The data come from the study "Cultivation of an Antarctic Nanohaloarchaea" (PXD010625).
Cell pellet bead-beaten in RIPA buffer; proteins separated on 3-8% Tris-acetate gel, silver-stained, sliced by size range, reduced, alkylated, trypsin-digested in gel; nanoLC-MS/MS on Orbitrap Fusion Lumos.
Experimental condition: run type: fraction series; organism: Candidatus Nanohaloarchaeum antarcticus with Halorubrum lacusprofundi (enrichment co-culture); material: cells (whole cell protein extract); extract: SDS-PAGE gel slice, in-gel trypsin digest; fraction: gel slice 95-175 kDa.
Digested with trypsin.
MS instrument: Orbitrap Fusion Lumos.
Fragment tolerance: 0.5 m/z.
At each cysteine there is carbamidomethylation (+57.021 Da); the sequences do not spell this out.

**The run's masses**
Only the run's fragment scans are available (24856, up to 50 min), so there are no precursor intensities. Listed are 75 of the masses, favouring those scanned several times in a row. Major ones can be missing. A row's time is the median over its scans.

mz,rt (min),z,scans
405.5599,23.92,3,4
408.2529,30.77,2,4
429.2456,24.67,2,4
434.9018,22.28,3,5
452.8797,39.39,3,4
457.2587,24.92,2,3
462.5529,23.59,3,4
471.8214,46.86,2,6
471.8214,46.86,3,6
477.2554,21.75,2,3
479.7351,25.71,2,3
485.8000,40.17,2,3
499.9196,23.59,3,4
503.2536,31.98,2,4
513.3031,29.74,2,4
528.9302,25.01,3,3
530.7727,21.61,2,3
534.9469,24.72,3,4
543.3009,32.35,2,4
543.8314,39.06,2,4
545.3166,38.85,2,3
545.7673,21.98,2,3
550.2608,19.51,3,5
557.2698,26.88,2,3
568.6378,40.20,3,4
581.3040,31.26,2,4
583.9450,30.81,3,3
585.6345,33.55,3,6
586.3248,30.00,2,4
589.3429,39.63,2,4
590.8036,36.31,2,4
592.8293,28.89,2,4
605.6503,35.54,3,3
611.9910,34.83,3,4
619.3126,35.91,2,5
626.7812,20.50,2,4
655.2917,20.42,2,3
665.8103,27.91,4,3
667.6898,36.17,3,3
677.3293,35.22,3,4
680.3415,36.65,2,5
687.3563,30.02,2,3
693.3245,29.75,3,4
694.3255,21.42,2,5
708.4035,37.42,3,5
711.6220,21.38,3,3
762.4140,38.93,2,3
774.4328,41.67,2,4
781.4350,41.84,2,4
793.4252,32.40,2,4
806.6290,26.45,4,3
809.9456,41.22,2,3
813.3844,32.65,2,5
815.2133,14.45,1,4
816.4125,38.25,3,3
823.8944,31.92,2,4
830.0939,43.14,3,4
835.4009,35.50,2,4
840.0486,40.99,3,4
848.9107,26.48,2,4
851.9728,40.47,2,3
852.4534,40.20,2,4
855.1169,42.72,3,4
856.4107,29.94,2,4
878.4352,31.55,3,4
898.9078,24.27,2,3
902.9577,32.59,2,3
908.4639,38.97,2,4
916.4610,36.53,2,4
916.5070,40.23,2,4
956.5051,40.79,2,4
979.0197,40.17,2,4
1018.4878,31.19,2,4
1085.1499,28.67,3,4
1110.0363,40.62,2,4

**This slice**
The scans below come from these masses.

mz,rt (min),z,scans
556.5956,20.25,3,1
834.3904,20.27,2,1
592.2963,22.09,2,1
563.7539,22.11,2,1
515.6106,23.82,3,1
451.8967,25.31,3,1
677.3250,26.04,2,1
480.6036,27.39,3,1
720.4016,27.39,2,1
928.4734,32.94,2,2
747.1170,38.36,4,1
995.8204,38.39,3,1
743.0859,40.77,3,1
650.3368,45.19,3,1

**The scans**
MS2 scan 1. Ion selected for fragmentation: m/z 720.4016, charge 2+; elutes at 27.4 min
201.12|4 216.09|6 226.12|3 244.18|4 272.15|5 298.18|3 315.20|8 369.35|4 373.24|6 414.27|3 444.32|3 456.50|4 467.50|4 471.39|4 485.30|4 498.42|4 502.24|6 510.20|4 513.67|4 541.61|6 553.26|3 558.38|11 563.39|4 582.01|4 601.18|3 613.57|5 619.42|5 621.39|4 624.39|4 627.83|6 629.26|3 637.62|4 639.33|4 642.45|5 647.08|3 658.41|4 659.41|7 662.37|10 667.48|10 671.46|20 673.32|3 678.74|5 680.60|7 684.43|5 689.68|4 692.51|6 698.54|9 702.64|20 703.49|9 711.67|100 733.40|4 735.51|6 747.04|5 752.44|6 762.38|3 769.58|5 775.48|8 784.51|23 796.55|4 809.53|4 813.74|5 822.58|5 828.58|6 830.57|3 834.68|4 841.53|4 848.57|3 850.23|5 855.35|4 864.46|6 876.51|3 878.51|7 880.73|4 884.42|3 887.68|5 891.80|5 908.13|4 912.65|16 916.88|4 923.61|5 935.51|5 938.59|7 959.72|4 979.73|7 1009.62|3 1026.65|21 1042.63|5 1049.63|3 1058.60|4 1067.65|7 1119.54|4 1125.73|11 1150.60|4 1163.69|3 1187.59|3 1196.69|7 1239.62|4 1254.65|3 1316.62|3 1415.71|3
Fragment annotation:
| m/z | ion |
|---|---|
| 272.15 | y2 |
| 298.18 | b3-NH3 |
| 315.20 | b3 |
| 373.24 | y3 |
| 414.27 | b4 |
| 444.32 | y4 |
| 510.20 | b5-H2O |
| 558.38 | y5 |
| 639.33 | b6-NH3 |
| 671.46 | y6 |
| 711.67 | precursor-H2O^2 |
| 752.44 | b7-NH3 |
| 769.58 | b7 |
| 784.51 | y7 |
| 864.46 | b8-H2O |
| 912.65 | y8 |
| 1009.62 | y9-NH3 |
| 1026.65 | y9 |
| 1049.63 | b10-H2O |
| 1067.65 | b10 |
| 1125.73 | y10 |
| 1150.60 | b11-H2O |
Proposed peptides: {"QGEVNKLINATPR": 0.99}

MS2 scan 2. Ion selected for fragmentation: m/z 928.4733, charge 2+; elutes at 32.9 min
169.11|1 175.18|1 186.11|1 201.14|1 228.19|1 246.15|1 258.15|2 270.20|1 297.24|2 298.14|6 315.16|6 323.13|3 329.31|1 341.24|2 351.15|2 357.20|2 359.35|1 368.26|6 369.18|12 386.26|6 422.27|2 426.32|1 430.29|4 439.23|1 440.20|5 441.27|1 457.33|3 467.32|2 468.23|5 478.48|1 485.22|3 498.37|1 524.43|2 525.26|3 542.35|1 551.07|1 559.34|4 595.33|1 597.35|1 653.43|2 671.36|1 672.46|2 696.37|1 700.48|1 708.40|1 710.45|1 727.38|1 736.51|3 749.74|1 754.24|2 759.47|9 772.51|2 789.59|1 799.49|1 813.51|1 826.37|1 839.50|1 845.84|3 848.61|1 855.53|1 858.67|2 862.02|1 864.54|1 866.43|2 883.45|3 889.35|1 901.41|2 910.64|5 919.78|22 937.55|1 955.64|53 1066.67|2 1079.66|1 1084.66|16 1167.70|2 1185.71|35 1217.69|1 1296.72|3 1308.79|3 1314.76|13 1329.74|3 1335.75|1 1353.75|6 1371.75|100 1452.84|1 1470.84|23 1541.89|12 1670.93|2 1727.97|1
Fragment annotation:
| m/z | ion |
|---|---|
| 175.18 | y1 |
| 298.14 | b3-NH3 |
| 315.16 | b3 |
| 368.26 | b4-H2O |
| 369.18 | b4-NH3 |
| 386.26 | b4 |
| 430.29 | y4 |
| 457.33 | a5 |
| 467.32 | b5-H2O |
| 468.23 | b5-NH3 |
| 485.22 | b5 |
| 525.26 | b6-NH3 |
| 559.34 | y5 |
| 653.43 | b7-H2O |
| 672.46 | y6 |
| 759.47 | y7 |
| 858.67 | y8 |
| 883.45 | b9-H2O |
| 919.78 | precursor-H2O^2 |
| 955.64 | y9 |
| 1066.67 | y10-H2O |
| 1084.66 | y10 |
| 1185.71 | y11 |
| 1296.72 | y12-H2O |
| 1314.76 | y12 |
| 1353.75 | y13-H2O |
| 1371.75 | y13 |
| 1470.84 | y14 |
| 1541.89 | y15 |
| 1670.93 | y16 |
Proposed peptides: {"QGEAVGETEPVSIEAIAR": 0.99}

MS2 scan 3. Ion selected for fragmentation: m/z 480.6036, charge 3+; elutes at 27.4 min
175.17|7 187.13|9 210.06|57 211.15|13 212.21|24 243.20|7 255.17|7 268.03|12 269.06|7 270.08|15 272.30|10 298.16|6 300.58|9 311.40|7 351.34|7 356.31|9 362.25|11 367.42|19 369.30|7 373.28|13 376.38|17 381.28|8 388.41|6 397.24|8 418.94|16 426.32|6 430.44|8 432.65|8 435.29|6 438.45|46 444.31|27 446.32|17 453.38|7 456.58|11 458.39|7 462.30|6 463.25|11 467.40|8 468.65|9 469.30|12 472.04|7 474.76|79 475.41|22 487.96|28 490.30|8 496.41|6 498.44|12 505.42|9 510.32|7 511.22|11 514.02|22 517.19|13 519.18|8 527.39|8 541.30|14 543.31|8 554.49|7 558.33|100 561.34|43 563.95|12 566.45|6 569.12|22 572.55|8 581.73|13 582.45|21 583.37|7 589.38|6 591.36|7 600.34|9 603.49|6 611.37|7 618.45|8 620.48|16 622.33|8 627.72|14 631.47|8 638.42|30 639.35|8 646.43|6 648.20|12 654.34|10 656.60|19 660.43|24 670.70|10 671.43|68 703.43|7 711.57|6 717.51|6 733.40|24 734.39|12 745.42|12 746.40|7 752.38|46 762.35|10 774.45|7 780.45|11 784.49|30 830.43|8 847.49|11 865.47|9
Same neutral mass as scan 1, in a different charge state and at about the same time. Recurring here: scan 1's y2, y3, y4, y5, y6 and y7.
Fragment annotation:
| m/z | ion |
|---|---|
| 175.17 | y1 |
| 255.17 | y2-NH3 |
| 272.30 | y2 |
| 298.16 | b3-NH3 |
| 373.28 | y3 |
| 397.24 | b4-NH3 |
| 426.32 | y4-H2O |
| 444.31 | y4 |
| 474.76 | precursor-H2O^3 |
| 510.32 | b5-H2O |
| 511.22 | b5-NH3 |
| 514.02 | y9^2 |
| 541.30 | y5-NH3 |
| 558.33 | y5 |
| 656.60 | y12^2 |
| 671.43 | y6 |
| 784.49 | y7 |
Proposed peptides: {"QGEVNKLINATPR": 0.99}

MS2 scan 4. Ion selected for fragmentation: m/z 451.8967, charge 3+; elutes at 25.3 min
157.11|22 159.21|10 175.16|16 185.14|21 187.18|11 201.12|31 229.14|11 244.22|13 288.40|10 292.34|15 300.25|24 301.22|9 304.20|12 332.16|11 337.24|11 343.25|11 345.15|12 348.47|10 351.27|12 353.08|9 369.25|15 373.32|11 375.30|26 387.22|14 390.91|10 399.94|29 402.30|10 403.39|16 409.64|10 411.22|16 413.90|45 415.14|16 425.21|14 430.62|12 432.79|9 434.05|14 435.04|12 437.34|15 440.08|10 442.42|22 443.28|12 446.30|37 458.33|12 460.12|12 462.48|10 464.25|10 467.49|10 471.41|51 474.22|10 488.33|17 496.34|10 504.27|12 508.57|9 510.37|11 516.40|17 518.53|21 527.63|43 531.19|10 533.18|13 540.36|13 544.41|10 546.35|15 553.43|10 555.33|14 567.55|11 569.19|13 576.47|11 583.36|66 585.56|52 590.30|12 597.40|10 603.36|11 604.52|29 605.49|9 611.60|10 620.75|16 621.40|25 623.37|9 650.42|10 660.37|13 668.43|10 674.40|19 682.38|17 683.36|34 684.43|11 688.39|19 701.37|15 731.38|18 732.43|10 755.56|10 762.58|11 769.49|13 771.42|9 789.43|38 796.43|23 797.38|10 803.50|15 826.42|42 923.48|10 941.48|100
Fragment annotation:
| m/z | ion |
|---|---|
| 175.16 | y1 |
| 185.14 | b2 |
| 300.25 | b3 |
| 304.20 | y2 |
| 375.30 | y3 |
| 413.90 | y8^2 |
| 446.30 | y4 |
| 471.41 | y9^2 |
| 527.63 | y10^2 |
| 583.36 | y5 |
| 585.56 | y11^2 |
| 590.30 | b12^2 |
| 682.38 | y6 |
| 769.49 | y7 |
| 771.42 | b8 |
| 826.42 | y8 |
| 941.48 | y9 |
Proposed peptides: {"LADIDGSVHAAER": 0.99}

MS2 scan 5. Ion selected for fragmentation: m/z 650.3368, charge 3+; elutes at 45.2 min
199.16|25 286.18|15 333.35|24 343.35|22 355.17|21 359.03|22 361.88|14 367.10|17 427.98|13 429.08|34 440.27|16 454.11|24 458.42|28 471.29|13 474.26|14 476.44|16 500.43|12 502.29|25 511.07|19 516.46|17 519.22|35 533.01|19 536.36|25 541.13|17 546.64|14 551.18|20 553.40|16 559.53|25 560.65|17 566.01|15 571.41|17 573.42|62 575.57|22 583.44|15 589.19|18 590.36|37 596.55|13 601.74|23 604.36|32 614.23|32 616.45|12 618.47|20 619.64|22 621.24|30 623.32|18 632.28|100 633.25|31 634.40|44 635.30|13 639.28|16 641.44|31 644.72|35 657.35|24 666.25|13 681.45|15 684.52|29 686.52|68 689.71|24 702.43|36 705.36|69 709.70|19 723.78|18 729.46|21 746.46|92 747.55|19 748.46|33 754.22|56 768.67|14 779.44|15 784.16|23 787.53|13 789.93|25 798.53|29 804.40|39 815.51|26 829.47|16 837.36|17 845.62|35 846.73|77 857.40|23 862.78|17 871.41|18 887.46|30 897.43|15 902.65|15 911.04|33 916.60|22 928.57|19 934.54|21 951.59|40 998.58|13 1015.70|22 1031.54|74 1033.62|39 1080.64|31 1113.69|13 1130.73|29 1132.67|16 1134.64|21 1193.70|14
Fragment annotation: none made
Proposed peptides: no peptide assigned

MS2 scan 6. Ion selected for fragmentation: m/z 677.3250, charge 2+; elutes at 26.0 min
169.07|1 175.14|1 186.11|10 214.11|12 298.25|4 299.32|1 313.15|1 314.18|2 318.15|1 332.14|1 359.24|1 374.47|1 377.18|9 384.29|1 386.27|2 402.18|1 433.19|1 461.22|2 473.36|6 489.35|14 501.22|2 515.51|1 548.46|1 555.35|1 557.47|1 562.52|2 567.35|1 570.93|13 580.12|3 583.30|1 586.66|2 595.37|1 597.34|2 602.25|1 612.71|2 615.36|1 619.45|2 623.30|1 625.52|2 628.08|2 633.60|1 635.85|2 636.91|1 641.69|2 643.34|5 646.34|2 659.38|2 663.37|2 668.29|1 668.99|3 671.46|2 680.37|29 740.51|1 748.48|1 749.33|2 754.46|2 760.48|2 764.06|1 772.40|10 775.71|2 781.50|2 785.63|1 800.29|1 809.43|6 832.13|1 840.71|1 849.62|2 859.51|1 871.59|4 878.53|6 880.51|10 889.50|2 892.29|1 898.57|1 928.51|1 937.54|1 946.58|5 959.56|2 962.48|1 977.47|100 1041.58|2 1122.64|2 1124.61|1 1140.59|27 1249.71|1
Fragment annotation:
| m/z | ion |
|---|---|
| 186.11 | a2 |
| 214.11 | b2 |
| 377.18 | b3 |
| 489.35 | y9^2 |
| 570.93 | y10^2 |
| 663.37 | y6-NH3 |
| 680.37 | y6 |
| 809.43 | y7 |
| 880.51 | y8 |
| 959.56 | y9-H2O |
| 977.47 | y9 |
| 1140.59 | y10 |
Proposed peptides: {"NVYPAEPGYSTR": 0.99}

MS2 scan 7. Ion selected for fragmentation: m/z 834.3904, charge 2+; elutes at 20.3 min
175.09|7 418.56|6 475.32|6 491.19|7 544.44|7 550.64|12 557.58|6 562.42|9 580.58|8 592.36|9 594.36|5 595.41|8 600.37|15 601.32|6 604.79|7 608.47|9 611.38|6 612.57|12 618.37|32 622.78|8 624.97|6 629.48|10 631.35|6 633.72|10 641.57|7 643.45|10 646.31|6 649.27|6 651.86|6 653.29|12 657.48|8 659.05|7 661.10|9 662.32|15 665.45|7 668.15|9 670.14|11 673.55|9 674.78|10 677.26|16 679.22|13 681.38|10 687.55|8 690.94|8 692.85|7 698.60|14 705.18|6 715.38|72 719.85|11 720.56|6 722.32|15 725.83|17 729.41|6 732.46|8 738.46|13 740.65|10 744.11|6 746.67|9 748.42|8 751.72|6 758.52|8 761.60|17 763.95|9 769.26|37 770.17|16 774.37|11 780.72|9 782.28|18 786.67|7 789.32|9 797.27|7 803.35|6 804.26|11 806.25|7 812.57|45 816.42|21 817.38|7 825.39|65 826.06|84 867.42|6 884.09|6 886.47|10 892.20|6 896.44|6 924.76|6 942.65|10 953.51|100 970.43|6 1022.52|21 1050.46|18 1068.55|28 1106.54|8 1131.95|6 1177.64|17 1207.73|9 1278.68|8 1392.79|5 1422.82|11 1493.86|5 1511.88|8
Fragment annotation:
| m/z | ion |
|---|---|
| 175.09 | y1 |
| 491.19 | y4 |
| 544.44 | y5-H2O |
| 562.42 | y5 |
| 600.37 | b5 |
| 601.32 | b5 iso1 |
| 670.14 | y12^2 |
| 715.38 | b6 |
| 720.56 | y13^2 |
| 825.39 | precursor-H2O^2 |
| 886.47 | b8 |
| 896.44 | y8 |
| 953.51 | y9 |
| 1068.55 | y10 |
| 1106.54 | b10 |
| 1177.64 | b11 |
| 1278.68 | b12 |
| 1392.79 | b13 |
| 1493.86 | b14 |
Proposed peptides: {"EVTNRN(deam)GNGYATNTR": 0.99}

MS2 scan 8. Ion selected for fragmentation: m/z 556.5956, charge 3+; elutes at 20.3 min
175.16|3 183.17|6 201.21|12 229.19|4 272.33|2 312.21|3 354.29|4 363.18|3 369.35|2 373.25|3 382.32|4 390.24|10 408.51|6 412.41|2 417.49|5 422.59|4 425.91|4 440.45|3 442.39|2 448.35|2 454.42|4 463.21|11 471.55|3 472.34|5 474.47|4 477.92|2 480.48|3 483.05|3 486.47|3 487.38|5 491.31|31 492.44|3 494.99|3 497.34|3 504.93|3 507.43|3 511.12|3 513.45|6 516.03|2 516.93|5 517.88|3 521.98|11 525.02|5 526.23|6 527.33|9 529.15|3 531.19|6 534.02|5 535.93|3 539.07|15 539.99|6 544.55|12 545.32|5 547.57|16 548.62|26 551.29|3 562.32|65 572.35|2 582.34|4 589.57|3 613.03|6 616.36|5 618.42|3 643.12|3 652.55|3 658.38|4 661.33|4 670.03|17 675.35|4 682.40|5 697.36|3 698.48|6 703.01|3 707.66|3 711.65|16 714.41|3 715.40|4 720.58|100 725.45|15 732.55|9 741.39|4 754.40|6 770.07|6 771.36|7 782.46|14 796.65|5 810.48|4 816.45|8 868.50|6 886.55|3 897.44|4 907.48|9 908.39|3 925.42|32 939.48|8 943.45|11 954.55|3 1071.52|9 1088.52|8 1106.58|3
The same neutral mass as scan 7, in a different charge state and at about the same time. A modification may sit on another residue here, which would move the fragments between the two sites. Recurring here: scan 7's b10, y1, y4, y5, y12^2 and y13^2.
Fragment annotation:
| m/z | ion |
|---|---|
| 175.16 | y1 |
| 201.21 | a2 |
| 229.19 | b2 |
| 312.21 | b3-H2O |
| 373.25 | y3-NH3 |
| 390.24 | y3 |
| 463.21 | b9-H2O^2 |
| 491.31 | y4 |
| 492.44 | y4 iso1 |
| 562.32 | y5 |
| 582.34 | b5-H2O |
| 670.03 | y12^2 |
| 714.41 | b6 |
| 720.58 | y13^2 |
| 725.45 | y6 |
| 771.36 | b7 |
| 782.46 | y7 |
| 897.44 | y8 |
| 925.42 | b9-H2O |
| 943.45 | b9 |
| 954.55 | y9 |
| 1106.58 | b10 |
Proposed peptides: {"EVTNRNGN(deam)GYATNTR": 0.90, "EVTNRN(deam)GNGYATNTR": 0.05}

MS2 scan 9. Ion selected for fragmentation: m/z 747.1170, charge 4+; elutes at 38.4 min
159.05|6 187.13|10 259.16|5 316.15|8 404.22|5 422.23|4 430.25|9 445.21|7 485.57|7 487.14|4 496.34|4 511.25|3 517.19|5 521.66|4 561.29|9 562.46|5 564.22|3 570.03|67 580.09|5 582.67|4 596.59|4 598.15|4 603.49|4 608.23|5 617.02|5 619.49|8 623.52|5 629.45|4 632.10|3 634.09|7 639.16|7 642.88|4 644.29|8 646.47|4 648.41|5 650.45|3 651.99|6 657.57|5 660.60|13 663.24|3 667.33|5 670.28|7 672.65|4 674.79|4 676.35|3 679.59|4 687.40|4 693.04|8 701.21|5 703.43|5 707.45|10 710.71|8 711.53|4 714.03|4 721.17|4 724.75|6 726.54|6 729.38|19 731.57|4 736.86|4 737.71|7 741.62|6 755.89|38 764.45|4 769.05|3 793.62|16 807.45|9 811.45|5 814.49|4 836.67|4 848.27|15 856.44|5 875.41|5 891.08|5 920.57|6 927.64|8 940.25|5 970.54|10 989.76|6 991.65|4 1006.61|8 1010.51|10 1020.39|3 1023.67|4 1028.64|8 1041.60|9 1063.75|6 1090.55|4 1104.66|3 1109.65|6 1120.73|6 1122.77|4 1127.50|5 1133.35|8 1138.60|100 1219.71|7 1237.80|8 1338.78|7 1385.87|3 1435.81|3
Fragment annotation:
| m/z | ion |
|---|---|
| 187.13 | b2 |
| 316.15 | b3 |
| 445.21 | b4 |
| 570.03 | y9^2 |
| 608.23 | b5 |
| 755.89 | y20^3 |
| 793.62 | y21^3 |
| 807.45 | y6 |
| 848.27 | y22^3 |
| 940.25 | y16^2 |
| 970.54 | y7 |
| 989.76 | y17^2 |
| 1041.60 | y8 |
| 1104.66 | y19^2 |
| 1133.35 | y20^2 |
| 1138.60 | y9 |
| 1219.71 | y10-H2O |
| 1237.80 | y10 |
| 1338.78 | y11 |
Proposed peptides: {"DAEEYLGDDVEKAVITVPAYFNDKQR": 0.99}

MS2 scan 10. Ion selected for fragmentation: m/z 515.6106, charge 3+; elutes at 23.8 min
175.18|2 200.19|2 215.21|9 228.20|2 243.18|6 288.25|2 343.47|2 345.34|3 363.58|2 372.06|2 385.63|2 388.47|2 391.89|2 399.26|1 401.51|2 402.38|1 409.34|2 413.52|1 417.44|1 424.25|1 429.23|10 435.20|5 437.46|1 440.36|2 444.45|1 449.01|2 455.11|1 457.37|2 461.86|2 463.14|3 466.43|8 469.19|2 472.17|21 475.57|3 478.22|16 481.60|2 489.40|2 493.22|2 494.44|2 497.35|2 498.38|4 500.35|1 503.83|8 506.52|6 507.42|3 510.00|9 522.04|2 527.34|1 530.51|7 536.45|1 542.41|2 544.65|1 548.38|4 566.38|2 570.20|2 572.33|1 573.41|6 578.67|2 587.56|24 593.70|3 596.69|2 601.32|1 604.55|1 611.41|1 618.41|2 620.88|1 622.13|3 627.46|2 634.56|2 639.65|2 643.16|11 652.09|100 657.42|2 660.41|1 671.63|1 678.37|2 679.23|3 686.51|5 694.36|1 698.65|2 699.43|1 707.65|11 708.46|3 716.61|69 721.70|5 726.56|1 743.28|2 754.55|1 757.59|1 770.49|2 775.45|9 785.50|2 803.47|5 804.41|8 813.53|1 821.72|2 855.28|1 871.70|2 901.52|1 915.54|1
Fragment annotation:
| m/z | ion |
|---|---|
| 175.18 | y1 |
| 215.21 | a2 |
| 243.18 | b2 |
| 345.34 | y3 |
| 429.23 | y11-H2O^3 or y11-NH3^3 |
| 466.43 | y8^2 |
| 472.17 | y12-H2O^3 |
| 478.22 | y12^3 |
| 510.00 | precursor-H2O^3 |
| 530.51 | y9^2 |
| 587.56 | y10^2 |
| 643.16 | y11-H2O^2 or y11-NH3^2 |
| 652.09 | y11^2 |
| 707.65 | y12-H2O^2 |
| 716.61 | y12^2 |
| 775.45 | y7 |
Proposed peptides: {"LEENKRPGFEVAR": 0.99}

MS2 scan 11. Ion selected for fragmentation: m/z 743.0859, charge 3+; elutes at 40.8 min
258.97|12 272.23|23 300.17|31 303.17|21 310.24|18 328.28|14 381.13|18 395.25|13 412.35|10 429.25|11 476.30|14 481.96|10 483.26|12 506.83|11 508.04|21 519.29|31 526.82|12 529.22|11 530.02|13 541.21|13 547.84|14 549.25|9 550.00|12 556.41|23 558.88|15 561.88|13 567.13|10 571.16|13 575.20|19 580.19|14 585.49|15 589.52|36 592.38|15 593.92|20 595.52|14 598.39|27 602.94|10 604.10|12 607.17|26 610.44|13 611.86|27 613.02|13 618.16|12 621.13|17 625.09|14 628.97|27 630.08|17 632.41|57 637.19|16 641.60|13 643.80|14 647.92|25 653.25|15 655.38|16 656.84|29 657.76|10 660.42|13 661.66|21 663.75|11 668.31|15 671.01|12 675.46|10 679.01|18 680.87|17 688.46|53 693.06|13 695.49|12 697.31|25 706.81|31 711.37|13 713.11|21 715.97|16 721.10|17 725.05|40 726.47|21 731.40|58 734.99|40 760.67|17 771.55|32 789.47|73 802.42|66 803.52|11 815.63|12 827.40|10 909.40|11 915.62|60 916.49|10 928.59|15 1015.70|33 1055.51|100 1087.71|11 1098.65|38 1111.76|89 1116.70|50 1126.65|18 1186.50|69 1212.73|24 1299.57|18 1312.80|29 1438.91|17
Fragment annotation:
| m/z | ion |
|---|---|
| 303.17 | y3 |
| 395.25 | b8^2 |
| 476.30 | b5 |
| 519.29 | y5 |
| 550.00 | b11-H2O^2 |
| 556.41 | y11^2 |
| 558.88 | b11^2 |
| 589.52 | b6 |
| 632.41 | y6 |
| 656.84 | b13^2 |
| 688.46 | b7 |
| 731.40 | y7 |
| 771.55 | b8-H2O |
| 789.47 | b8 |
| 802.42 | y8 |
| 803.52 | y8 iso1 |
| 915.62 | y9 |
| 916.49 | y9 iso1 |
| 1015.70 | b10 |
| 1098.65 | b11-H2O |
| 1111.76 | y11 |
| 1116.70 | b11 |
| 1212.73 | y12 |
| 1312.80 | b13 |
| 1438.91 | y14 |
Proposed peptides: {"HGPLALVTPETPVLAVLTDGAR": 0.99}

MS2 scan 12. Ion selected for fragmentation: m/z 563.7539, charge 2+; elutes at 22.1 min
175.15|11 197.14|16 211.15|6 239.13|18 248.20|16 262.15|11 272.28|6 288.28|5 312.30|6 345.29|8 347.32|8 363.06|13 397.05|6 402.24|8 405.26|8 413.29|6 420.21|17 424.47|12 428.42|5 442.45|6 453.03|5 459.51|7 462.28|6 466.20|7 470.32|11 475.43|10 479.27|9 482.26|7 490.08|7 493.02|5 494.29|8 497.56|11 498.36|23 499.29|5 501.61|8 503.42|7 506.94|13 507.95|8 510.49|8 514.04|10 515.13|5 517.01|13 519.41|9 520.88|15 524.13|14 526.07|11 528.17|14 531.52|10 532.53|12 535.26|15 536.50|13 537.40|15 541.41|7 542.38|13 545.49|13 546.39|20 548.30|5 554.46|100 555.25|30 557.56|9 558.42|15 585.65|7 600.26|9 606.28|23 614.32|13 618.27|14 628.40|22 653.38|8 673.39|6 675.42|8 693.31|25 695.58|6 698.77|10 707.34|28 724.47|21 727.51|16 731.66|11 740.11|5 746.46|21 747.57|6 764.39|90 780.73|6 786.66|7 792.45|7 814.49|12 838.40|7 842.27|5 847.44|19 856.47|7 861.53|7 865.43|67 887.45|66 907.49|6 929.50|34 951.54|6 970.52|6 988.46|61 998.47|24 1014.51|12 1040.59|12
Fragment annotation:
| m/z | ion |
|---|---|
| 248.20 | y2 |
| 262.15 | b3 |
| 363.06 | b4 or y3 |
| 402.24 | b5-H2O or y4-H2O |
| 420.21 | y4 or b5 |
| 506.94 | y10^2 |
| 535.26 | y5 |
| 554.46 | precursor-H2O^2 |
| 606.28 | y6 |
| 707.34 | y7 or b8 |
| 764.39 | y8 |
| 847.44 | y9-H2O |
| 865.43 | y9 |
Proposed peptides: {"GGFTGTADGDTK": 0.99}

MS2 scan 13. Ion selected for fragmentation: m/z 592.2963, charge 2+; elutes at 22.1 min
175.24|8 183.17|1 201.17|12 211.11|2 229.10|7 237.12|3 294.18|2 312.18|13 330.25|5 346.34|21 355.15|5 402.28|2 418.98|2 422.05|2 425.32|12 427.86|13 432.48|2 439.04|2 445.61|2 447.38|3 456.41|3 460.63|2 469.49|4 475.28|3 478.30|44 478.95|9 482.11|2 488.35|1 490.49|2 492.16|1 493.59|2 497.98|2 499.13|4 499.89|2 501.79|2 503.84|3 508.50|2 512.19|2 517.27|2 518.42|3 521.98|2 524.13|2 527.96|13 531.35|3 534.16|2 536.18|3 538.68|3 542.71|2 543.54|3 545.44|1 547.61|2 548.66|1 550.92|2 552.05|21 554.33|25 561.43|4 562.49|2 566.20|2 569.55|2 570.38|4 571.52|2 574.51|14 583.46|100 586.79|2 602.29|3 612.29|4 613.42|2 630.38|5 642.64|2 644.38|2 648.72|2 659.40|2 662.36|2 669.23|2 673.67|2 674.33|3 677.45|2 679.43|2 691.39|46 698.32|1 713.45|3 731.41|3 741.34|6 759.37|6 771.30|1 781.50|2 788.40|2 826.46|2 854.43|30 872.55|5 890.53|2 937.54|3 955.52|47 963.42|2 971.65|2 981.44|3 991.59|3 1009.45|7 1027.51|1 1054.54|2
Fragment annotation:
| m/z | ion |
|---|---|
| 175.24 | y1 |
| 201.17 | a2 |
| 211.11 | b2-H2O |
| 229.10 | b2 |
| 312.18 | y2 or b3-H2O |
| 330.25 | b3 |
| 346.34 | y5^2 |
| 425.32 | y3 |
| 427.86 | y6^2 |
| 475.28 | b4-H2O |
| 478.30 | y7^2 |
| 527.96 | y8^2 |
| 554.33 | y4 |
| 583.46 | precursor-H2O^2 |
| 602.29 | a5 |
| 612.29 | b5-H2O |
| 613.42 | b5-H2O iso1 |
| 630.38 | b5 |
| 674.33 | y5-NH3 |
| 691.39 | y5 |
| 731.41 | a6 |
| 741.34 | b6-H2O |
| 759.37 | b6 |
| 854.43 | y6 |
| 872.55 | b7 |
| 937.54 | y7-H2O |
| 955.52 | y7 |
| 991.59 | b8-H2O |
| 1009.45 | b8 |
Proposed peptides: {"EVTYHELHR": 0.99}

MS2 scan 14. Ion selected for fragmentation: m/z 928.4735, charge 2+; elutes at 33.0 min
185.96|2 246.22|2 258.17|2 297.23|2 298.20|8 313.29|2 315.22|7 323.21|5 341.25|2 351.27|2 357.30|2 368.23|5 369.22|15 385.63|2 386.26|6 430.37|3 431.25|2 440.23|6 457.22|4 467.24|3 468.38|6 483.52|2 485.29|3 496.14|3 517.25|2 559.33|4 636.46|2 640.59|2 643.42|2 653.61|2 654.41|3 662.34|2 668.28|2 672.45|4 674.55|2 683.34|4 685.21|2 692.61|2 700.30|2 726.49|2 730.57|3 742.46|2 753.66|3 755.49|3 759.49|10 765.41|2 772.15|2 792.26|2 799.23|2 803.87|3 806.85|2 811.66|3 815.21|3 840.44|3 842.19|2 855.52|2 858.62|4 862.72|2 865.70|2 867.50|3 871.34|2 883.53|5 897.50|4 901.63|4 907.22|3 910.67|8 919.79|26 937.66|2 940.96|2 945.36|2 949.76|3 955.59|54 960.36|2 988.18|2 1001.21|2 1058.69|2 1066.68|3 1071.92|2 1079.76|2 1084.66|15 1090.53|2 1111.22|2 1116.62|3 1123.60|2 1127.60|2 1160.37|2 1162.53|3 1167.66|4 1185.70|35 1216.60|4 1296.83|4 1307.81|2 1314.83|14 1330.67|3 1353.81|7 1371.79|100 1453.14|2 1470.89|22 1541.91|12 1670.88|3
The same precursor as scan 2 and at about the same time. Shared peaks include scan 2's y9, y10, y11, y12, y13, y14, y15 and y16.
Fragment annotation:
| m/z | ion |
|---|---|
| 246.22 | y2 |
| 297.23 | b3-H2O |
| 298.20 | b3-NH3 |
| 315.22 | b3 |
| 368.23 | b4-H2O |
| 369.22 | b4-NH3 |
| 386.26 | b4 |
| 430.37 | y4 |
| 457.22 | a5 |
| 467.24 | b5-H2O |
| 468.38 | b5-NH3 |
| 485.29 | b5 |
| 559.33 | y5 |
| 643.42 | a7 |
| 672.45 | y6 |
| 742.46 | y7-NH3 |
| 755.49 | b8-NH3 |
| 759.49 | y7 |
| 858.62 | y8 |
| 883.53 | b9-H2O |
| 919.79 | precursor-H2O^2 |
| 937.66 | y9-H2O |
| 955.59 | y9 |
| 1066.68 | y10-H2O |
| 1084.66 | y10 |
| 1185.70 | y11 |
| 1296.83 | y12-H2O |
| 1314.83 | y12 |
| 1353.81 | y13-H2O |
| 1371.79 | y13 |
| 1470.89 | y14 |
| 1541.91 | y15 |
| 1670.88 | y16 |
Proposed peptides: {"QGEAVGETEPVSIEAIAR": 0.99}

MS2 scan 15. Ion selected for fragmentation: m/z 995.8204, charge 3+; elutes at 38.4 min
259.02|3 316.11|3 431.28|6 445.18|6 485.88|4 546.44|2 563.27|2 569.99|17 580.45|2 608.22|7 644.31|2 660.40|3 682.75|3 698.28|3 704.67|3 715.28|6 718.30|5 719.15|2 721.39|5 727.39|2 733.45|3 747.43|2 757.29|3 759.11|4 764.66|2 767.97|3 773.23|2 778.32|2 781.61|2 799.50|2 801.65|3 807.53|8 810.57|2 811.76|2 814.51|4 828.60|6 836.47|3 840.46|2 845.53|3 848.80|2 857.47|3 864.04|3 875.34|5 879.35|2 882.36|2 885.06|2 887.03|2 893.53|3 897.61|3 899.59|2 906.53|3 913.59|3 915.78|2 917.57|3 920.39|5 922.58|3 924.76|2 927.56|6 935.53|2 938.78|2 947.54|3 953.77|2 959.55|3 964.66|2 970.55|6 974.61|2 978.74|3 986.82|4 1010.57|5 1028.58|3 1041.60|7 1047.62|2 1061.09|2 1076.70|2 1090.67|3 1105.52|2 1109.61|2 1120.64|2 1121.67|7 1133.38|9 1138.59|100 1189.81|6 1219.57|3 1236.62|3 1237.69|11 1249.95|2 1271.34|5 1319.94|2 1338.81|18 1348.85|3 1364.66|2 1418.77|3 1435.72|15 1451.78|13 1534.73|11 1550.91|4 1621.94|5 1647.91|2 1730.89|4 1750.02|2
The same neutral mass as scan 9, in a different charge state and at about the same time. The peaks in common include scan 9's y6, y7, y8, y9, y9^2, y10, y11 and y20^2.
Fragment annotation:
| m/z | ion |
|---|---|
| 316.11 | b3 |
| 431.28 | y3 |
| 445.18 | b4 |
| 546.44 | y4 |
| 569.99 | y9^2 |
| 608.22 | b5 |
| 660.40 | y5 |
| 721.39 | b6 |
| 807.53 | y6 |
| 893.53 | b8 |
| 970.55 | y7 |
| 1041.60 | y8 |
| 1120.64 | y9-H2O |
| 1133.38 | y20^2 |
| 1138.59 | y9 |
| 1189.81 | y21^2 |
| 1236.62 | b11 |
| 1237.69 | y10 |
| 1271.34 | y22^2 |
| 1338.81 | y11 |
| 1364.66 | b12 |
| 1435.72 | b13 |
| 1451.78 | y12 |
| 1534.73 | b14 |
| 1550.91 | y13 |
| 1621.94 | y14 |
| 1647.91 | b15 |
| 1730.89 | b16-H2O |
| 1750.02 | y15 |
Proposed peptides: {"DAEEYLGDDVEKAVITVPAYFNDKQR": 0.99}

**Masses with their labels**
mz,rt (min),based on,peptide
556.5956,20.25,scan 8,EVTNRNGN(deam)GYATNTR (site uncertain)
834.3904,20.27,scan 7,EVTNRN(deam)GNGYATNTR
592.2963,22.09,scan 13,EVTYHELHR
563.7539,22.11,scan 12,GGFTGTADGDTK
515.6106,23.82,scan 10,LEENKRPGFEVAR
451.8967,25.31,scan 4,LADIDGSVHAAER
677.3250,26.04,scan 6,NVYPAEPGYSTR
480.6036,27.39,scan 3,QGEVNKLINATPR
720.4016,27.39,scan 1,QGEVNKLINATPR
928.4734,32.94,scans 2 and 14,QGEAVGETEPVSIEAIAR
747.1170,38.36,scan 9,DAEEYLGDDVEKAVITVPAYFNDKQR
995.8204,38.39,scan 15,DAEEYLGDDVEKAVITVPAYFNDKQR
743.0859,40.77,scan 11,HGPLALVTPETPVLAVLTDGAR
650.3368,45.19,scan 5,no label